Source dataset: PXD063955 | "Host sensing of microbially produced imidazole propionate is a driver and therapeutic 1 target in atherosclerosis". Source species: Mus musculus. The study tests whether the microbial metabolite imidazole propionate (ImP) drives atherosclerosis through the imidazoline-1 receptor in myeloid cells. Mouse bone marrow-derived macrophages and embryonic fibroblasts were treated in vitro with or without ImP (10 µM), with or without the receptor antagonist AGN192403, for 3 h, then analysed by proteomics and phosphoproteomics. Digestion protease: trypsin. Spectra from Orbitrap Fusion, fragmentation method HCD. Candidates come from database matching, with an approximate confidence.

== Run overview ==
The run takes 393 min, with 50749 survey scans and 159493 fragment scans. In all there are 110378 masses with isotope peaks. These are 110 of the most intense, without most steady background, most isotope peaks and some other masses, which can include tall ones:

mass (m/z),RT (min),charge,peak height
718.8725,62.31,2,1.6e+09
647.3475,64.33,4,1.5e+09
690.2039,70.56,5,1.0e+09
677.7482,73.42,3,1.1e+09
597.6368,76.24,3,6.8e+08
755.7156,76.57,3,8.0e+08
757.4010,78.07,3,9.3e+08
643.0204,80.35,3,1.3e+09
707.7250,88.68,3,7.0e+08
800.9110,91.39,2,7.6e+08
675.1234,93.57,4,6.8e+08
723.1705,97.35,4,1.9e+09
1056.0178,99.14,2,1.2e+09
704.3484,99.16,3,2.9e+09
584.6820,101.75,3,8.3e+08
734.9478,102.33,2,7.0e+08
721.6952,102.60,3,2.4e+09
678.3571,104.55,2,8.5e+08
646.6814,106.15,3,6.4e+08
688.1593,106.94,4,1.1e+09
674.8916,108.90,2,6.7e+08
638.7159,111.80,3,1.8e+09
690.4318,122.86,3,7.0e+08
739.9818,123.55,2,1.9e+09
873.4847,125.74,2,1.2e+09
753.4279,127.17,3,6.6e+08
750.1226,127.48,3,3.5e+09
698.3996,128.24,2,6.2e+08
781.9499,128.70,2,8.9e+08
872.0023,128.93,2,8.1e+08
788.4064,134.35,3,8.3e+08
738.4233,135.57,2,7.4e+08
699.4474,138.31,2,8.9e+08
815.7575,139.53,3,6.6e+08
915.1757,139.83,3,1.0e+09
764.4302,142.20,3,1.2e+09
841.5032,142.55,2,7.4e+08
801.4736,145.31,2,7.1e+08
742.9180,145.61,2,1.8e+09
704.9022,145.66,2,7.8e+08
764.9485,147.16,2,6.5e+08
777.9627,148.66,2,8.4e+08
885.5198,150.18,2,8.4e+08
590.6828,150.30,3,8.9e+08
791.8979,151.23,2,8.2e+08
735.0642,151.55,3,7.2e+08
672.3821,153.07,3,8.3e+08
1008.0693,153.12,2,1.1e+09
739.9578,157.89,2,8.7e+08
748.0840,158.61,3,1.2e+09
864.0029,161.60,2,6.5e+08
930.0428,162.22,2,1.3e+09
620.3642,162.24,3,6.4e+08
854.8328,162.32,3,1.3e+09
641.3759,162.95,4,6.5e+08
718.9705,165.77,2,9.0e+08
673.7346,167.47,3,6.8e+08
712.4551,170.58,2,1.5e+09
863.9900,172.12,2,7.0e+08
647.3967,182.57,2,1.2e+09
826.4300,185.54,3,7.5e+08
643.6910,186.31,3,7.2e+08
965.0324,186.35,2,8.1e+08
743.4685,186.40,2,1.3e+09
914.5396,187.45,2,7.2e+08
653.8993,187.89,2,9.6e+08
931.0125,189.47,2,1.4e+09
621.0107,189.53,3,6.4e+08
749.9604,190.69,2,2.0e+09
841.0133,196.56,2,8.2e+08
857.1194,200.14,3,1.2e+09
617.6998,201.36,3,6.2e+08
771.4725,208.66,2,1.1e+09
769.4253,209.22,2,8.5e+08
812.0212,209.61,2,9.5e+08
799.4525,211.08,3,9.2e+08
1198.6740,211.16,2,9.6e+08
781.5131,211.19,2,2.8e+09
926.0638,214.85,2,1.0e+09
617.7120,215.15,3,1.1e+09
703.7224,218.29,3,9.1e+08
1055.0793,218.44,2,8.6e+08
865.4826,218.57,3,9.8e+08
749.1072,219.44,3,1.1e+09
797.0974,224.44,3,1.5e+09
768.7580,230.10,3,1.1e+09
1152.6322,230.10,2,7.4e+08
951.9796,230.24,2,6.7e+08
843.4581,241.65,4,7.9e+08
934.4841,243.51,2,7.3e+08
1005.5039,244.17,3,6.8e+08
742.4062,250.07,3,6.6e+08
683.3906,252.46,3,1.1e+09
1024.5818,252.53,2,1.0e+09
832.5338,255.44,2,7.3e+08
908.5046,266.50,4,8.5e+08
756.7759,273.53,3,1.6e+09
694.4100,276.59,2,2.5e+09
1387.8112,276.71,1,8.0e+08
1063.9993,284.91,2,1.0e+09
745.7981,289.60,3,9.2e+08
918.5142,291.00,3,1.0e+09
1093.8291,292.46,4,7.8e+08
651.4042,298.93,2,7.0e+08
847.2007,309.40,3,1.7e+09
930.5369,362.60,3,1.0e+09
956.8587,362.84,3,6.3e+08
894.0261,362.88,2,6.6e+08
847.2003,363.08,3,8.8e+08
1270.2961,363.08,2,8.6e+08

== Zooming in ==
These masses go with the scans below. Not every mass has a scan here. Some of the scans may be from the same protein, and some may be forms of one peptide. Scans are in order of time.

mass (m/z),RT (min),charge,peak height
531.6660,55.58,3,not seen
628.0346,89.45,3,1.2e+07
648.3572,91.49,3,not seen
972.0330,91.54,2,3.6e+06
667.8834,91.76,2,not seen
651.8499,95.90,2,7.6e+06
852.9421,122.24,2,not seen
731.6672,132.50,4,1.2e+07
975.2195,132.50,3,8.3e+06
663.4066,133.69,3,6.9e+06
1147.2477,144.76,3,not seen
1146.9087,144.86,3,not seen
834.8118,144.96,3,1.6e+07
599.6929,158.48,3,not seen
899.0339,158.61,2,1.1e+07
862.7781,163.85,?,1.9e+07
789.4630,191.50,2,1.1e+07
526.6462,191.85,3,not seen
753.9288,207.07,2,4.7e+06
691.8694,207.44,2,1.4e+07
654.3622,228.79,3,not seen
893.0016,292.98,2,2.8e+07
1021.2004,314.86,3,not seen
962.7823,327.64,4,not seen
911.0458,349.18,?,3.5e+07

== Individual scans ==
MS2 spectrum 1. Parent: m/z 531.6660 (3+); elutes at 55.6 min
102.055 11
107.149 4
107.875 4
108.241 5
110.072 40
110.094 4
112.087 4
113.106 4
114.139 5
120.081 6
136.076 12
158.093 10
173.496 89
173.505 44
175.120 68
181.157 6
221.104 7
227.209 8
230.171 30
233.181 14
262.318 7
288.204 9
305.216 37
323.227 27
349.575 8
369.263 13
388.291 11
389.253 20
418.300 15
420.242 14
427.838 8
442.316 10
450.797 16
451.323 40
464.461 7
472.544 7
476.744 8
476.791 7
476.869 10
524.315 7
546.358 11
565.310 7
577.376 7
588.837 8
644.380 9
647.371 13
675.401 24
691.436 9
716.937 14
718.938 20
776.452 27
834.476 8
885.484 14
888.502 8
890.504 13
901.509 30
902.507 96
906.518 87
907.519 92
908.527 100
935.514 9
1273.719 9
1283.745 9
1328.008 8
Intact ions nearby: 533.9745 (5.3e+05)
Best match: unassigned

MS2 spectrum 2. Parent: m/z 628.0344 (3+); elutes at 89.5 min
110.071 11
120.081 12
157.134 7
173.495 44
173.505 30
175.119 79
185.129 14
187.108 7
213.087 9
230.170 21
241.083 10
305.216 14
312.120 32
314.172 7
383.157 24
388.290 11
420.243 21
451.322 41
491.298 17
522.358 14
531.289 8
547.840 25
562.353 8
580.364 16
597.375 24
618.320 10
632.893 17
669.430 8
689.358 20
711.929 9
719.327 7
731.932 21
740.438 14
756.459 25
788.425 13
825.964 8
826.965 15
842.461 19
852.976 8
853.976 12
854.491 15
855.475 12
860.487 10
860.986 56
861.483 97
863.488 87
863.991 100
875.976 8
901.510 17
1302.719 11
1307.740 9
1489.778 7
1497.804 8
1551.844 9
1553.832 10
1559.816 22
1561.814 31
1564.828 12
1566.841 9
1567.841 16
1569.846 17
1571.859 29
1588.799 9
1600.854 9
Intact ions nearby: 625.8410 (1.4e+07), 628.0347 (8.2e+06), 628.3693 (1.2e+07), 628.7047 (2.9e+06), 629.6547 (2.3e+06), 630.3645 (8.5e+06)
Best match: (tmtpro)-DK(tmtpro)ELVASAGLDR (prob. 99%)
Peak identities:
* 175.119 = y1
* 547.840 = b4^2
* 597.375 = b5^2
* 731.932 = y11^2
* 420.243 = b1
* 689.358 = y7
* 901.510 = y9
* 632.893 = b6^2
* 491.298 = b3^2
* 854.491 = b11^2
* 740.438 = b9^2
* 305.216 = whole tag
* 788.425 = y8
* 618.320 = y6
* 711.929 = b8^2
* 531.289 = y5

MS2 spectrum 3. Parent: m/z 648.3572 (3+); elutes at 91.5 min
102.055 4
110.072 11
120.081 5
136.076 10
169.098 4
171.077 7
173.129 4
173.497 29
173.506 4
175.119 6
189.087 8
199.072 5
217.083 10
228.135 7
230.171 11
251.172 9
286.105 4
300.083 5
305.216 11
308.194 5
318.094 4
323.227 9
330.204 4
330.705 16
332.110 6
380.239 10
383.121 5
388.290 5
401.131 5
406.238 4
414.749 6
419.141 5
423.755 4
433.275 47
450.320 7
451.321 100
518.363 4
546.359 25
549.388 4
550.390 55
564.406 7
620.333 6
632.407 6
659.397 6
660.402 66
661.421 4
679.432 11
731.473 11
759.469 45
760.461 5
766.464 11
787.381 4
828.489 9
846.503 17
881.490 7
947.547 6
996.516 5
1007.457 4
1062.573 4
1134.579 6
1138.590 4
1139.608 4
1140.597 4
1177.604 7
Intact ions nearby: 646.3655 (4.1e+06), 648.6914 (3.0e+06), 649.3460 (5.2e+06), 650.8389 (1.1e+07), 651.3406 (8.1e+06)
Best match: (tmtpro)-QINVSTDDSEVK(tmtpro) (prob. 99%)
Peak identities:
* 451.321 = y1
* 660.402 = b3
* 550.390 = y2
* 433.275 = b1
* 759.469 = b4
* 546.359 = b2
* 846.503 = b5
* 731.473 = a4
* 766.464 = y4
* 305.216 = whole tag
* 679.432 = y3
* 217.083 = internal-TD
* 828.489 = b5-H2O
* 189.087 = internal-ST
* 228.135 = internal-IN
* 881.490 = y5
* 171.077 = internal-ST-H2O
* 1177.604 = b8
* 632.407 = a3
* 332.110 = internal-TDD
* 947.547 = b6
* 199.072 = internal-TD-H2O
* 419.141 = internal-STDD
* 996.516 = y6
* 300.083 = internal-DDS-H2O
* 1062.573 = b7
* 518.363 = a2
* 318.094 = internal-DDS
* 102.055 = E immonium
* 661.421 = y3-H2O

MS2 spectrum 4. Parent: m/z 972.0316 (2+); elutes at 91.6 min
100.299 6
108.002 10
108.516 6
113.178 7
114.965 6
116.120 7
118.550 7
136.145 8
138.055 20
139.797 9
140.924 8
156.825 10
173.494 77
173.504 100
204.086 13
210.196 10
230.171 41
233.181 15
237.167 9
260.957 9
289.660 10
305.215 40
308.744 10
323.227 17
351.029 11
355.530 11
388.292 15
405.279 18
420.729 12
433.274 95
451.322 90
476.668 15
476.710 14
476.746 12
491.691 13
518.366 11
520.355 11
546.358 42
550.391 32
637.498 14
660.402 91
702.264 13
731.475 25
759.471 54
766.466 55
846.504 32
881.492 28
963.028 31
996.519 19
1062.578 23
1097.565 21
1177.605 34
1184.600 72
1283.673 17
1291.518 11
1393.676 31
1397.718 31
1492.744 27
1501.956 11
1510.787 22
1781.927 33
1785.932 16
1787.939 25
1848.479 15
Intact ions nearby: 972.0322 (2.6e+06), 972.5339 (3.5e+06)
Same neutral mass as scan 3, in a different charge state and at about the same time. Recurring here: scan 3's b5, b7, b8, y1, y2, y4, y5 and y6.
Best match: (tmtpro)-QINVSTDDSEVK(tmtpro) (prob. 99%)
Peak identities:
* 433.274 = b1
* 660.402 = b3
* 451.322 = y1
* 1184.600 = y8
* 766.466 = y4
* 759.471 = b4
* 546.358 = b2
* 305.215 = whole tag
* 1177.605 = b8
* 846.504 = b5
* 550.391 = y2
* 1397.718 = y10
* 1393.676 = b10
* 963.028 = parent-H2O^2
* 881.492 = y5
* 1492.744 = b11
* 731.475 = a4
* 1062.578 = b7
* 1510.787 = y11
* 1097.565 = y7
* 996.519 = y6
* 405.279 = a1
* 1283.673 = y9
* 518.366 = a2

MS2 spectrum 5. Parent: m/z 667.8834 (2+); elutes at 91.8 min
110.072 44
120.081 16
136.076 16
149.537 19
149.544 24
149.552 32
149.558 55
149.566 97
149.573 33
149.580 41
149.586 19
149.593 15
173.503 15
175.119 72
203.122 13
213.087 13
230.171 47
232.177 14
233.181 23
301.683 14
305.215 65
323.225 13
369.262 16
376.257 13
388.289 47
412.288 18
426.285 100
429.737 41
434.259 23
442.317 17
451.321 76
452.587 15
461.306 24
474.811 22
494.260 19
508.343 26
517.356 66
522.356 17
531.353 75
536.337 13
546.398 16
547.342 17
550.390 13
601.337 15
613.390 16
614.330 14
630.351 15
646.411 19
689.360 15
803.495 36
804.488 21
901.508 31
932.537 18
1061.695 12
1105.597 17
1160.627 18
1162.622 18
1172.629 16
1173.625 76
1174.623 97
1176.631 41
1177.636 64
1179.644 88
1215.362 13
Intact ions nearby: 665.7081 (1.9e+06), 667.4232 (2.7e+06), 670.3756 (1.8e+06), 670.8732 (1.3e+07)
Against scan 2, the neutral mass is about 547.33 Da lighter. Shared peaks include that scan's y1, y7 and y9.
Best match: (tmtpro)-ELVASAGLDR (prob. 90%)
Peak identities:
* 175.119 = y1
* 305.215 = whole tag
* 901.508 = y9
* 434.259 = b1
* 804.488 = b5
* 646.411 = b3
* 932.537 = b7
* 547.342 = b2
* 689.360 = y7

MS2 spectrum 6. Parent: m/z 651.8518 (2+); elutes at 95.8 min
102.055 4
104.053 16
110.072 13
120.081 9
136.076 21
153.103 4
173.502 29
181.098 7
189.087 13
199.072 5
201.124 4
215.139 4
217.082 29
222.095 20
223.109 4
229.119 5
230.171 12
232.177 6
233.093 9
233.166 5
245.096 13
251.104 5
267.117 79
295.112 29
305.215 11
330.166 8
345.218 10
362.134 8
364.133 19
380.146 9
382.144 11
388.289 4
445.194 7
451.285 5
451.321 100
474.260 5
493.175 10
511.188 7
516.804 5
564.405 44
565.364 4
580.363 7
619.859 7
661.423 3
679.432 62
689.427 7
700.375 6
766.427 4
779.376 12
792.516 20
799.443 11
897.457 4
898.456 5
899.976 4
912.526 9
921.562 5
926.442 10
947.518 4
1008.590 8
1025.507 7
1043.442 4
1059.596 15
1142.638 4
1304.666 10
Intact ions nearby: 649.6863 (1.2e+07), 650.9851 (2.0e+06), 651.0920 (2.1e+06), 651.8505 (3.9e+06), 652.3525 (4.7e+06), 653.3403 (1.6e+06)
Best match: MYSEIDIK(tmtpro) (prob. 99%)
Peak identities:
* 451.321 = y1
* 267.117 = a2
* 679.432 = y3
* 564.405 = y2
* 217.082 = internal-SE
* 295.112 = b2
* 136.076 = Y immonium
* 792.516 = y4
* 364.133 = b3-H2O
* 104.053 = M immonium
* 189.087 = internal-SE-CO
* 382.144 = b3
* 305.215 = whole tag
* 493.175 = b4-H2O
* 380.146 = internal-YSE
* 233.093 = internal-YS-H2O
* 330.166 = internal-SEI
* 362.134 = internal-YSE-H2O
* 1008.590 = y6
* 511.188 = b4
* 445.194 = internal-SEID
* 229.119 = internal-ID
* 921.562 = y5
* 251.104 = internal-YS
* 199.072 = internal-SE-H2O
* 223.109 = internal-YS-CO
* 102.055 = E immonium
* 201.124 = internal-ID-CO
* 661.423 = y3-H2O

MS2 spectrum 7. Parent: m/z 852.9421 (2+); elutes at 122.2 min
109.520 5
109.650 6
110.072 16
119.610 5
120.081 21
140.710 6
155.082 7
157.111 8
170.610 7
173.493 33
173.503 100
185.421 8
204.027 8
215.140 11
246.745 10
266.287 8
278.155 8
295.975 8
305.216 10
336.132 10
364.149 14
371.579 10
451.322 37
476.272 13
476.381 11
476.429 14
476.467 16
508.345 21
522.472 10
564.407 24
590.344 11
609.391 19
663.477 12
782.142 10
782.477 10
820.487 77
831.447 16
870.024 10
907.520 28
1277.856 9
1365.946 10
Best match: no confident match

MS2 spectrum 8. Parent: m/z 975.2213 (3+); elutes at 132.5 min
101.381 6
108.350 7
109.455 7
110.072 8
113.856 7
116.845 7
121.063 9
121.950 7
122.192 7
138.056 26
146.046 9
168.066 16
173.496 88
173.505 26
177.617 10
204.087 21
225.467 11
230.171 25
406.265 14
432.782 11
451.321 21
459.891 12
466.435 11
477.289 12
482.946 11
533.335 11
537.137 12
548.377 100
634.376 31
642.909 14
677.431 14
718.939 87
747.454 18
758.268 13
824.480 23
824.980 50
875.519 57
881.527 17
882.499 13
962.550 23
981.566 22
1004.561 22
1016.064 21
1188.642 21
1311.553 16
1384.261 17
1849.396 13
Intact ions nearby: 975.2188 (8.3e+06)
Best match: (tmtpro)-TVELQEK(tmtpro)PDLAESPTEPK(tmtpro) (prob. 99%)
Peak identities:
* 548.377 = y2
* 718.939 = b7^2
* 875.519 = b5
* 824.980 = b9^2
* 634.376 = b3
* 962.550 = y6
* 1004.561 = b6
* 981.566 = b12^2
* 451.321 = y1
* 1188.642 = b16^2
* 1016.064 = b13-H2O^2
* 747.454 = b4
* 881.527 = b10^2
* 406.265 = b1

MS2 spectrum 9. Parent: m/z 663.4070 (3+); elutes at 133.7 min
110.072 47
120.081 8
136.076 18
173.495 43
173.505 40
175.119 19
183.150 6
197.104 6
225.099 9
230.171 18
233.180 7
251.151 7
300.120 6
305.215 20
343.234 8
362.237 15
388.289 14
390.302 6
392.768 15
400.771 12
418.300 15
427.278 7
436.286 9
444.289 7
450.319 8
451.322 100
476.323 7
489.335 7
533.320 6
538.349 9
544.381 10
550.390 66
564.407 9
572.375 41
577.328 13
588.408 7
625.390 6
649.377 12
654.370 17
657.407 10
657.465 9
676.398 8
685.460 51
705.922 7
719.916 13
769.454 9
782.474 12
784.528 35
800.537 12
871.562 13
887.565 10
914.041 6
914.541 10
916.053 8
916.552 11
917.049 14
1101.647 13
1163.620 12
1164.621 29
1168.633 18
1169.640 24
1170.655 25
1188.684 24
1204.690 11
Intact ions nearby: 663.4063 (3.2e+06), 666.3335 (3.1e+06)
Best match: (tmtpro)-GPLLVSTESHLVK(tmtpro) (prob. 99%)
Peak identities:
* 451.322 = y1
* 550.390 = y2
* 685.460 = b4
* 110.072 = H immonium
* 572.375 = b3
* 784.528 = b5
* 1188.684 = b9
* 305.215 = whole tag
* 654.370 = b10-H2O^2
* 362.237 = b1
* 719.916 = b11^2
* 871.562 = b6
* 1101.647 = b8
* 800.537 = y4
* 400.771 = y4^2
* 1204.690 = y8
* 657.407 = parent-H2O^3
* 544.381 = a3
* 887.565 = y5
* 769.454 = b12^2
* 225.099 = internal-SH
* 657.465 = a4
* 251.151 = internal-HL
* 444.289 = y5^2
* 197.104 = internal-SH-CO

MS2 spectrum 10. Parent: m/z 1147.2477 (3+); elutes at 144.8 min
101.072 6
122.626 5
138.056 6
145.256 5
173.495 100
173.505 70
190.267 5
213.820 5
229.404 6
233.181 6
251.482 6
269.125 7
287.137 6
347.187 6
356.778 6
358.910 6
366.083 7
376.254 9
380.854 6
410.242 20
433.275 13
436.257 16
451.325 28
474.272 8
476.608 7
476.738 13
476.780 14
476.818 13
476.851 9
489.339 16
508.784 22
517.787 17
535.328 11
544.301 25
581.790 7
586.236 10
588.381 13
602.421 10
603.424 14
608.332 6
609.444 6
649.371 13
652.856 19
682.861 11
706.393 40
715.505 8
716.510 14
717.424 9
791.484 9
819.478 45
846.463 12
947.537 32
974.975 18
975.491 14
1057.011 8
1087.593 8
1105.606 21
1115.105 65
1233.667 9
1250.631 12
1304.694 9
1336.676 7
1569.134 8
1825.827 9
Best match: (tmtpro)-MVGGGLQSAQASVPTEEELSSTEEEHK(tmtpro) isolated at M+1 (prob. 99%)
Peak identities:
* 819.478 = b6
* 706.393 = b5
* 947.537 = b7
* 451.325 = y1
* 1105.606 = b9
* 974.975 = y14^2
* 436.257 = b1
* 588.381 = y2
* 649.371 = b4
* 846.463 = y4
* 1250.631 = y8
* 535.328 = b2
* 586.236 = internal-PTEEE
* 1233.667 = b10
* 791.484 = a6
* 1304.694 = b11
* 717.424 = y3
* 1087.593 = b9-H2O
* 269.125 = internal-QSA-H2O
* 287.137 = internal-QSA
* 101.072 = Q immonium

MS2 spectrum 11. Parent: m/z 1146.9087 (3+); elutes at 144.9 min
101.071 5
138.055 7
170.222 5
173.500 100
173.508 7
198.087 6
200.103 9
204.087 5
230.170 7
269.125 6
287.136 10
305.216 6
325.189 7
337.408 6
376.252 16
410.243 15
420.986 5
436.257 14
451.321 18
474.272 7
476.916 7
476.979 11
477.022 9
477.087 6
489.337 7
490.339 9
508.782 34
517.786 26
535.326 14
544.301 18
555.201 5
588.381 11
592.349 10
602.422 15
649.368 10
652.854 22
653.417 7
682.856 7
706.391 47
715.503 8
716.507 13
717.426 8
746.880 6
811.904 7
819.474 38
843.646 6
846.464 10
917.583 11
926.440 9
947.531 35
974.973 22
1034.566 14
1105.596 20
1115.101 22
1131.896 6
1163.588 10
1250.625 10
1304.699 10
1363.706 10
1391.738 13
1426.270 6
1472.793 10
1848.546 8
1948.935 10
Best match: (tmtpro)-MVGGGLQSAQASVPTEEELSSTEEEHK(tmtpro) (prob. 99%)
Peak identities:
* 706.391 = b5
* 819.474 = b6
* 947.531 = b7
* 974.973 = y14^2
* 1105.596 = b9
* 451.321 = y1
* 1034.566 = b8
* 436.257 = b1
* 535.326 = b2
* 1391.738 = b12
* 588.381 = y2
* 649.368 = b4
* 1250.625 = y8
* 1948.935 = y14
* 287.136 = internal-QSA
* 1304.699 = b11
* 1363.706 = y9
* 1163.588 = y7
* 592.349 = b3
* 846.464 = y4
* 1472.793 = b13-H2O
* 200.103 = internal-AQ
* 926.440 = y13^2
* 717.426 = y3
* 305.216 = whole tag
* 746.880 = y10^2
* 269.125 = internal-QSA-H2O
* 101.071 = Q immonium

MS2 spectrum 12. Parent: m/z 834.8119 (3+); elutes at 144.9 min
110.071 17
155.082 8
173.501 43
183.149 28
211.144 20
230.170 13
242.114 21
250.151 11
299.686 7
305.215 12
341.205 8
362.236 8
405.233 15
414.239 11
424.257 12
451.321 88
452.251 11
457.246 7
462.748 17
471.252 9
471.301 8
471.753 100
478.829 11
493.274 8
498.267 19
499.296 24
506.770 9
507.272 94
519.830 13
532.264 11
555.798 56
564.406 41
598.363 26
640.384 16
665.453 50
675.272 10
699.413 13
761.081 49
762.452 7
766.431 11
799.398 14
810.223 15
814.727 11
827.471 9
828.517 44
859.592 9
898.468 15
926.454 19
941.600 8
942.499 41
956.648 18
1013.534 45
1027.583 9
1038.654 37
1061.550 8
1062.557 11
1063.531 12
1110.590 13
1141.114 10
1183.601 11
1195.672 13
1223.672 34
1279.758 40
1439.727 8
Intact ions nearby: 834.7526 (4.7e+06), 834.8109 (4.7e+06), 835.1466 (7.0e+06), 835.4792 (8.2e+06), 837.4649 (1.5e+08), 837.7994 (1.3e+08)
Best match: (tmtpro)-GHVTQDAPIPGSPLYTIK(tmtpro) (prob. 99%)
Peak identities:
* 471.753 = b6^2
* 507.272 = b7^2
* 451.321 = y1
* 555.798 = b8^2
* 665.453 = y3
* 1013.534 = b7
* 828.517 = y4
* 942.499 = b6
* 564.406 = y2
* 1279.758 = y9
* 1038.654 = y6
* 1223.672 = b9
* 183.149 = internal-PI-CO
* 598.363 = b3
* 499.296 = b2
* 242.114 = internal-PGS
* 211.144 = internal-PI
* 498.267 = b7-H2O^2
* 462.748 = b6-H2O^2
* 110.071 = H immonium
* 640.384 = y9^2
* 405.233 = b5-H2O^2
* 519.830 = y6^2
* 1110.590 = b8
* 699.413 = b4
* 1195.672 = a9
* 305.215 = whole tag
* 250.151 = b2^2
* 414.239 = b5^2
* 452.251 = internal-PIPGS
* 827.471 = b5
* 362.236 = b1
* 341.205 = b4-H2O^2
* 155.082 = internal-PG
* 941.600 = y5
* 471.301 = y5^2
* 299.686 = b3^2

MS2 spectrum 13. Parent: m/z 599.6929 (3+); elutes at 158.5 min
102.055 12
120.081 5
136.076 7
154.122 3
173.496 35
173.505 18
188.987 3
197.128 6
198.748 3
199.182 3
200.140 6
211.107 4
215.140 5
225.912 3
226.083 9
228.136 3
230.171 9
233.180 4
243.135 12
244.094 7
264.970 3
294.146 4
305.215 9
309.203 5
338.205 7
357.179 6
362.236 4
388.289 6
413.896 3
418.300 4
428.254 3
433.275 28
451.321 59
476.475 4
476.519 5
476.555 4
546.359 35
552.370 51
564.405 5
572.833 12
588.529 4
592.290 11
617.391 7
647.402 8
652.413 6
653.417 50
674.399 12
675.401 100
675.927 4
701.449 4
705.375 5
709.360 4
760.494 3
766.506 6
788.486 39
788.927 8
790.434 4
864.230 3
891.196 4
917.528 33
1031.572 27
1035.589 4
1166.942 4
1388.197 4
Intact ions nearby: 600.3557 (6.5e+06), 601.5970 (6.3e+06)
Best match: (tmtpro)-QLELENLTTK(tmtpro) (prob. 99%)
Peak identities:
* 675.401 = b3
* 451.321 = y1
* 552.370 = y2
* 653.417 = y3
* 788.486 = b4
* 546.359 = b2
* 917.528 = b5
* 433.275 = b1
* 1031.572 = b6
* 243.135 = internal-LE
* 102.055 = E immonium
* 226.083 = internal-EN-H2O
* 305.215 = whole tag
* 647.402 = a3
* 244.094 = internal-EN
* 357.179 = internal-LEN
* 766.506 = y4
* 197.128 = internal-LT-H2O
* 200.140 = internal-NL-CO
* 215.140 = internal-LT
* 760.494 = a4
* 228.136 = internal-NL

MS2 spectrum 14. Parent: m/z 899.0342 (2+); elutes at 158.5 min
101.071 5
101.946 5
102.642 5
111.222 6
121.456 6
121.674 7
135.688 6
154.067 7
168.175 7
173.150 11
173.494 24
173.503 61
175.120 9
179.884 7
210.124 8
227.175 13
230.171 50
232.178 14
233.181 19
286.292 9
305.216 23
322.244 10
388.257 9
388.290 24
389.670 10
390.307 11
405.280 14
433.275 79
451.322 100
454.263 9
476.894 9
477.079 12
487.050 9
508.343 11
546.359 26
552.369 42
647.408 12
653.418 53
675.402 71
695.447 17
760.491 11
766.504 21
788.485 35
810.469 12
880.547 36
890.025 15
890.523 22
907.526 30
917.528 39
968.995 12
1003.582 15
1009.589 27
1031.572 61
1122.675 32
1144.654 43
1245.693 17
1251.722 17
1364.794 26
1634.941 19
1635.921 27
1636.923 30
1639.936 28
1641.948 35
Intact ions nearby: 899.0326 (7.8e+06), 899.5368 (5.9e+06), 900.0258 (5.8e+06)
The same neutral mass as scan 13, at another charge and at about the same time. Recurring here: that scan's b3, b4, b5, b6, y1, y2, y3 and y4.
Best match: (tmtpro)-QLELENLTTK(tmtpro) (prob. 99%)
Peak identities:
* 451.322 = y1
* 433.275 = b1
* 675.402 = b3
* 1031.572 = b6
* 653.418 = y3
* 1144.654 = b7
* 552.369 = y2
* 917.528 = b5
* 880.547 = y5
* 788.485 = b4
* 1122.675 = y7
* 1009.589 = y6
* 546.359 = b2
* 1364.794 = y9
* 305.216 = whole tag
* 890.523 = parent-NH3^2
* 766.504 = y4
* 1251.722 = y8
* 1245.693 = b8
* 1003.582 = a6
* 890.025 = parent-H2O^2
* 405.280 = a1
* 647.408 = a3
* 760.491 = a4
* 101.071 = Q immonium

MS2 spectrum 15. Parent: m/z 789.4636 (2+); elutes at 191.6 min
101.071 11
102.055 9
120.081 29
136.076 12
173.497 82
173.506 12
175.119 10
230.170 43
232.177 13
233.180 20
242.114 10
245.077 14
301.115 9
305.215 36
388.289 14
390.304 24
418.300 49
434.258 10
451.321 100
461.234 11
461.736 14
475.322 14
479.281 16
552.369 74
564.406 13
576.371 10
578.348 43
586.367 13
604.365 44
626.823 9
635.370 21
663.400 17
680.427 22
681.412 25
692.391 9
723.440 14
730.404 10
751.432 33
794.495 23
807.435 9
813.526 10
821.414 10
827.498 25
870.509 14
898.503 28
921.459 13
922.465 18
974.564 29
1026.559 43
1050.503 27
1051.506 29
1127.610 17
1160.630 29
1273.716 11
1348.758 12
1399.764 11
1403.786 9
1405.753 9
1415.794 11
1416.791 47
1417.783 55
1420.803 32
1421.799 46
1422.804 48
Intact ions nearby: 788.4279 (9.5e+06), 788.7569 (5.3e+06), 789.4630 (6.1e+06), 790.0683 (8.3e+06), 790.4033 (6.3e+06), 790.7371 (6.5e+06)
Best match: (tmtpro)-LGEFFQTK(tmtpro) (prob. 99%)
Peak identities:
* 451.321 = y1
* 552.369 = y2
* 418.300 = b1
* 604.365 = b3
* 1026.559 = b6
* 305.215 = whole tag
* 751.432 = b4
* 974.564 = y5
* 1160.630 = y7
* 120.081 = F immonium
* 898.503 = b5
* 827.498 = y4
* 390.304 = a1
* 680.427 = y3
* 663.400 = y3-NH3
* 1127.610 = b7
* 475.322 = b2
* 870.509 = a5
* 723.440 = a4
* 101.071 = Q immonium
* 576.371 = a3
* 102.055 = E immonium
Further peaks fit a co-eluting peptide: (tmtpro)-SSVGGNDELSATFLETK(tmtpro), charge 3, m/z 788.43; its peaks: b2 479.281, b3 578.348, b4 635.370, y3 681.412, b5 692.391, y4 794.495, b7 921.459, b8 1050.503

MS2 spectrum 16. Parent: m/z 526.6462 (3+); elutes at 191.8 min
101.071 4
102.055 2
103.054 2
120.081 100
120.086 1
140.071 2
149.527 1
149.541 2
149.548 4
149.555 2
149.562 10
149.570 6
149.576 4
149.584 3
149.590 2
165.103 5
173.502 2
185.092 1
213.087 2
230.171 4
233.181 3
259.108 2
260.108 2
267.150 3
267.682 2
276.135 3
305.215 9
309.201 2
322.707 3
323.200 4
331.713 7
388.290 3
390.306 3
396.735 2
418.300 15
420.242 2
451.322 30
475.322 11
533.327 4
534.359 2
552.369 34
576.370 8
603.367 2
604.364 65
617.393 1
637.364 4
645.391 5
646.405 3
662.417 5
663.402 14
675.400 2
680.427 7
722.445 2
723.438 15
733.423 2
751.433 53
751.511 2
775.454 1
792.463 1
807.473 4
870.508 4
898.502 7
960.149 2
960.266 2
The same neutral mass as scan 15, at another charge and at about the same time. Shared peaks include scan 15's b1, b2, b3, b4, b5, y1, y2 and y3.
Best match: (tmtpro)-LGEFFQTK(tmtpro) (prob. 99%)
Peak identities:
* 120.081 = F immonium
* 604.364 = b3
* 751.433 = b4
* 552.369 = y2
* 451.322 = y1
* 418.300 = b1
* 723.438 = a4
* 663.402 = y3-NH3
* 475.322 = b2
* 305.215 = whole tag
* 576.370 = a3
* 898.502 = b5
* 331.713 = y3-H2O^2
* 680.427 = y3
* 662.417 = y3-H2O
* 101.071 = Q immonium
* 870.508 = a5
* 276.135 = internal-FQ
* 390.306 = a1
* 534.359 = y2-H2O
* 102.055 = E immonium
* 267.682 = y2-H2O^2
* 733.423 = b4-H2O

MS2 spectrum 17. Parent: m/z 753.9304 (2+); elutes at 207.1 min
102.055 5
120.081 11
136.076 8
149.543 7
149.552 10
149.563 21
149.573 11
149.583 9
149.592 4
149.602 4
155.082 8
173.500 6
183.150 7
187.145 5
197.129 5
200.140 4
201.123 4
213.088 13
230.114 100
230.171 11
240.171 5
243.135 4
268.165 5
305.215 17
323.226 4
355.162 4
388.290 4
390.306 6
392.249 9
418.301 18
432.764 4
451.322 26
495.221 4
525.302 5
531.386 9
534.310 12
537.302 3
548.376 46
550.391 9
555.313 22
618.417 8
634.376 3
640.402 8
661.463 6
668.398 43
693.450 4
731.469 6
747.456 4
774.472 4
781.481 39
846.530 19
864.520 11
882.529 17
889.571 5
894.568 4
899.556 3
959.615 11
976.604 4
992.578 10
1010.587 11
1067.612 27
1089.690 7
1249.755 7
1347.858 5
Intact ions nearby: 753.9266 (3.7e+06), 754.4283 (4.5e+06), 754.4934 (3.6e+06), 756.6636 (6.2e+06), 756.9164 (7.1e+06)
Best match: (tmtpro)-SYILTQGPLPN (prob. 99%)
Peak identities:
* 230.114 = y2
* 668.398 = b3
* 781.481 = b4
* 1067.612 = b7
* 555.313 = b2
* 305.215 = whole tag
* 882.529 = b5
* 213.088 = y2-NH3
* 1010.587 = b6
* 864.520 = b5-H2O
* 992.578 = b6-H2O
* 392.249 = b1
* 640.402 = a3
* 155.082 = internal-GP
* 136.076 = Y immonium
* 268.165 = internal-GPL
* 537.302 = b2-H2O

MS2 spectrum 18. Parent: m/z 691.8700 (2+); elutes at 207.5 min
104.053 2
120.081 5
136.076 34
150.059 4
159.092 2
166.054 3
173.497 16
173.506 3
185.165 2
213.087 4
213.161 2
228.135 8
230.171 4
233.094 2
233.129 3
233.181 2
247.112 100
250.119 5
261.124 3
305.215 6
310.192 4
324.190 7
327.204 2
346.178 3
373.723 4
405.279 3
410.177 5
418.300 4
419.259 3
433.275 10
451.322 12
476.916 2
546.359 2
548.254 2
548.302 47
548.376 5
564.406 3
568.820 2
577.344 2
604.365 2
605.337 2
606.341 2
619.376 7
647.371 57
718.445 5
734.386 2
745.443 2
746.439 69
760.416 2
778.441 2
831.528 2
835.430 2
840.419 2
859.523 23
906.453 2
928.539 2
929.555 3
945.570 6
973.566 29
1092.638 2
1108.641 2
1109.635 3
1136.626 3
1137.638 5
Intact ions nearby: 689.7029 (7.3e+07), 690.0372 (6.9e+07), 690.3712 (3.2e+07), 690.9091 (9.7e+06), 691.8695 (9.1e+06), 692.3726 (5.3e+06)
Best match: (tmtpro)-QDVVLNYPM (prob. 99%)
Peak identities:
* 247.112 = y2
* 746.439 = b4
* 647.371 = b3
* 548.302 = b2
* 136.076 = Y immonium
* 973.566 = b6
* 859.523 = b5
* 433.275 = b1
* 228.135 = internal-LN
* 619.376 = a3
* 945.570 = a6
* 305.215 = whole tag
* 410.177 = y3
* 718.445 = a4
* 1137.638 = b7+i
* 150.059 = y1
* 1136.626 = b7
* 261.124 = internal-YP
* 233.129 = internal-YP-CO
* 1109.635 = a7+i
* 405.279 = a1
* 1108.641 = a7
* 327.204 = internal-VLN
* 831.528 = a5
* 185.165 = internal-VL-CO
* 213.161 = internal-VL
* 104.053 = M immonium

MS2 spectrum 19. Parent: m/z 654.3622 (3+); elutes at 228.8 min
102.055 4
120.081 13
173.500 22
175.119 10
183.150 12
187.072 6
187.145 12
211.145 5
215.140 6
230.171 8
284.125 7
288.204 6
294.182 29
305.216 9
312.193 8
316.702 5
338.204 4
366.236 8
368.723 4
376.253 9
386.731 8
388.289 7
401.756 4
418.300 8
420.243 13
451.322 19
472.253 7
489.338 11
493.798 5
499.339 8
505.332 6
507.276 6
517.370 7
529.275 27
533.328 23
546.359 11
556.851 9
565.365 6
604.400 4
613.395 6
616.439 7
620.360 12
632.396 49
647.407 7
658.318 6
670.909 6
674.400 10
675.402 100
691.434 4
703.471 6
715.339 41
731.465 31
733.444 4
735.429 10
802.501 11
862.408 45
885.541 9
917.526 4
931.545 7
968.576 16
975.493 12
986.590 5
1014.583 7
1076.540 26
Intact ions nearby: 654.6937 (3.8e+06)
Best match: (tmtpro)-ALGEPITLFGEGPAER (prob. 99%)
Peak identities:
* 675.402 = b4
* 862.408 = y8
* 715.339 = y7
* 294.182 = internal-PIT-H2O
* 529.275 = y5
* 1076.540 = y10
* 968.576 = b7-H2O
* 120.081 = F immonium
* 183.150 = internal-PI-CO
* 975.493 = y9
* 187.145 = internal-IT-CO
* 489.338 = b2
* 546.359 = b3
* 175.119 = y1
* 305.216 = whole tag
* 376.253 = b1
* 885.541 = b6
* 312.193 = internal-PIT
* 472.253 = y4
* 647.407 = a4
* 284.125 = internal-GEP
* 187.072 = internal-GE
* 215.140 = internal-IT
* 658.318 = y6
* 211.145 = internal-PI
* 986.590 = b7
* 102.055 = E immonium
Further peaks fit a co-eluting peptide: (tmtpro)-DIVVAETLEDLDK(tmtpro)NK(tmtpro), charge 4, m/z 654.38; its peaks: y1 451.322, b2 533.328, y2 565.365, b3 632.396, b4 731.465, b5 802.501, b6 931.545

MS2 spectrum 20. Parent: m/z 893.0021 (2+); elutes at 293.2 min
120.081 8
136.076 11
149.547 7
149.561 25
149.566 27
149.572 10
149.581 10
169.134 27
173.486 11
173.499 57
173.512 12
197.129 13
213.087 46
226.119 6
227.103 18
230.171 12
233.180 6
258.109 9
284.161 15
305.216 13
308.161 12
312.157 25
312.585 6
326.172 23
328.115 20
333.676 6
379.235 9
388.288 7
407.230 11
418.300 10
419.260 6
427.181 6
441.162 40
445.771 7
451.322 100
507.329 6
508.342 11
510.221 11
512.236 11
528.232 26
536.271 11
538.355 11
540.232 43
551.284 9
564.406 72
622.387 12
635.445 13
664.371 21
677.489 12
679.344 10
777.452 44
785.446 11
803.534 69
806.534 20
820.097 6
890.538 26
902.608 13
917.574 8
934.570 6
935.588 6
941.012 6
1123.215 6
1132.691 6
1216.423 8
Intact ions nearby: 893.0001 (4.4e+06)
Best match: (ac)-ADPDVLTEVPAALK(tmtpro) (prob. 99%)
Peak identities:
* 451.322 = y1
* 564.406 = y2
* 803.534 = y5
* 540.232 = b5
* 441.162 = b4
* 312.157 = internal-PDV
* 326.172 = internal-EVP
* 328.115 = internal-DPD
* 305.216 = whole tag
* 635.445 = y3
* 902.608 = y6
* 308.161 = internal-EVP-H2O
* 512.236 = a5
* 1132.691 = y8
* 427.181 = internal-DPDV

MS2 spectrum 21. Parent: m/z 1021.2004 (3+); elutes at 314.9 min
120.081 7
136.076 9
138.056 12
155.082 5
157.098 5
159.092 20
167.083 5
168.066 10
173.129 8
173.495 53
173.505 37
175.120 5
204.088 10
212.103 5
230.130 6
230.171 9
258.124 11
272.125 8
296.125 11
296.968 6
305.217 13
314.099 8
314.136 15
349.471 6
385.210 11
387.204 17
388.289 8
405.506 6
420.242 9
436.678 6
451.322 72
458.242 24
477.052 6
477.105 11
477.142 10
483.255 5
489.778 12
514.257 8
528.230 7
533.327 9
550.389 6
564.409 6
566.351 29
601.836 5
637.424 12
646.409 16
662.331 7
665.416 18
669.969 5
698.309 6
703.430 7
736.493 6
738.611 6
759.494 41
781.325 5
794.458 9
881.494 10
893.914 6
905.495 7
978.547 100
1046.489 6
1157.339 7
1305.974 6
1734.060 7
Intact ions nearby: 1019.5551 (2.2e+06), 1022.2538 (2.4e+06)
Best match: SIWAFGPDATGPNILVDDTLPSEVDK(tmtpro) (prob. 90%)
Peak identities:
* 978.547 = y6
* 451.322 = y1
* 566.351 = y2
* 458.242 = b4
* 159.092 = W immonium
* 665.416 = y3
* 387.204 = b3
* 314.136 = internal-PSE
* 305.217 = whole tag
* 489.778 = y6^2
* 258.124 = internal-WA
* 296.125 = internal-PSE-H2O
* 881.494 = y5
* 794.458 = y4
* 173.129 = a2
* 662.331 = b6
* 528.230 = internal-PSEVD
* 120.081 = F immonium
* 230.130 = internal-WA-CO
* 1046.489 = b10
* 212.103 = internal-PN
* 155.082 = internal-GP

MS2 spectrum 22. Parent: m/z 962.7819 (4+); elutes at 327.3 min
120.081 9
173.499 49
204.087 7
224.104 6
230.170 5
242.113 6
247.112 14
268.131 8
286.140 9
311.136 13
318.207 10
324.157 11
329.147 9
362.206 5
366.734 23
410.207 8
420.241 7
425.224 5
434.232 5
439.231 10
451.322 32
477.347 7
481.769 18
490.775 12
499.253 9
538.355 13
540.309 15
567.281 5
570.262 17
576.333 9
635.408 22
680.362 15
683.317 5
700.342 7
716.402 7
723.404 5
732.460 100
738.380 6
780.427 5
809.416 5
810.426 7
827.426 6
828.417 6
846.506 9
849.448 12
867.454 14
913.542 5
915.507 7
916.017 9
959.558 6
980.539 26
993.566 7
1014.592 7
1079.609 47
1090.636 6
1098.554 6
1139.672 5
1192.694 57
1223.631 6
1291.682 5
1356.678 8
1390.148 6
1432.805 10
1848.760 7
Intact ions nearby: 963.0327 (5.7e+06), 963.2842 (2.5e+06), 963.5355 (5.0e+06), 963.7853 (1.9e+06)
Best match: (tmtpro)-DVGFGSLVLPSGSVAGSLAPSTLPAGNVFNPPSK(tmtpro) (prob. 90%)
Peak identities:
* 732.460 = y4
* 1192.694 = b9
* 1079.609 = b8
* 451.322 = y1
* 980.539 = b7
* 366.734 = y4^2
* 635.408 = y3
* 867.454 = b6
* 538.355 = y2
* 849.448 = b6-H2O
* 439.231 = internal-PAGNV
* 318.207 = y3^2
* 286.140 = internal-PST
* 576.333 = b3
* 120.081 = F immonium
* 916.017 = y15^2+i
* 329.147 = internal-PSGS
* 846.506 = y5
* 499.253 = internal-PSGSVA
* 268.131 = internal-PST-H2O
* 716.402 = y11^2
* 915.507 = y15^2
* 420.241 = b1
* 993.566 = y6
* 242.113 = internal-PSG
* 224.104 = internal-PSG-H2O
* 723.404 = b4
* 780.427 = b5

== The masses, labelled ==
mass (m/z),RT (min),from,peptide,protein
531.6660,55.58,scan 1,unknown,-
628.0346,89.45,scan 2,(tmtpro)-DK(tmtpro)ELVASAGLDR,Wdr48
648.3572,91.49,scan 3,(tmtpro)-QINVSTDDSEVK(tmtpro),Prpf4
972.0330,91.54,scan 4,(tmtpro)-QINVSTDDSEVK(tmtpro),Prpf4
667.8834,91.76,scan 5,(tmtpro)-ELVASAGLDR,Wdr48
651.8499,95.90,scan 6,MYSEIDIK(tmtpro),Eftud2
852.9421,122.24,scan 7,unknown,-
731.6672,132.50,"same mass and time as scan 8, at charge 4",(tmtpro)-TVELQEK(tmtpro)PDLAESPTEPK(tmtpro),Rrp7a
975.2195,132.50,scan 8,(tmtpro)-TVELQEK(tmtpro)PDLAESPTEPK(tmtpro),Rrp7a
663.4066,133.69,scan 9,(tmtpro)-GPLLVSTESHLVK(tmtpro),Rrp7a
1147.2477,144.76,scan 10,(tmtpro)-MVGGGLQSAQASVPTEEELSSTEEEHK(tmtpro) isolated at M+1,Ptpn1
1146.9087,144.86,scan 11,(tmtpro)-MVGGGLQSAQASVPTEEELSSTEEEHK(tmtpro),Ptpn1
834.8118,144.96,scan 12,(tmtpro)-GHVTQDAPIPGSPLYTIK(tmtpro),Eftud2
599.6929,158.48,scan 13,(tmtpro)-QLELENLTTK(tmtpro),Ptpn1
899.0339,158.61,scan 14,(tmtpro)-QLELENLTTK(tmtpro),Ptpn1
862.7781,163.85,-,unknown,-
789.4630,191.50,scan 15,(tmtpro)-LGEFFQTK(tmtpro),Eftud2
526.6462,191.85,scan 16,(tmtpro)-LGEFFQTK(tmtpro),Eftud2
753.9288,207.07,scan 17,(tmtpro)-SYILTQGPLPN,Ptpn1 (or a close relative)
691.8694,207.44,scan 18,(tmtpro)-QDVVLNYPM,Eftud2
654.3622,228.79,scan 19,(tmtpro)-ALGEPITLFGEGPAER,Prpf4
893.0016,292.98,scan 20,(ac)-ADPDVLTEVPAALK(tmtpro),Gtf2e1
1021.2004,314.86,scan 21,SIWAFGPDATGPNILVDDTLPSEVDK(tmtpro),Eftud2
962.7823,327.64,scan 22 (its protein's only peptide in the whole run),(tmtpro)-DVGFGSLVLPSGSVAGSLAPSTLPAGNVFNPPSK(tmtpro),Scaf8 (rests on one peptide)
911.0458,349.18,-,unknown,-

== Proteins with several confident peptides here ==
- Scans 2 and 5: 2 peptides of WD repeat-containing protein 48 (Wdr48, Q8BH57). These scans cover residues 128-139 of its 676 residues.
- Scans 3, 4 and 19: 2 peptides of U4/U6 small nuclear ribonucleoprotein Prp4 (Prpf4, Q9DAW6). These scans cover residues 97-108 and 113-128 of its 521 residues.
- Scans 6, 12, 15, 16, 18 and 21: 5 peptides of 116 kDa U5 small nuclear ribonucleoprotein component (Eftud2, O08810). These scans cover residues 646-653, 713-720, 730-755, 854-871 and 963-971 of its 971 residues.
- Scans 8 and 9: 2 peptides of Ribosomal RNA-processing protein 7 homolog A (Rrp7a, Q9D1C9). These scans cover residues 87-104 and 137-149 of its 280 residues.
- Scans 10, 11, 13, 14 and 17: 3 peptides of Tyrosine-protein phosphatase non-receptor type 1 (Ptpn1, P35821). These scans cover residues 80-90, 157-166 and 373-399 of its 432 residues. 1 of the peptides could also come from a close relative.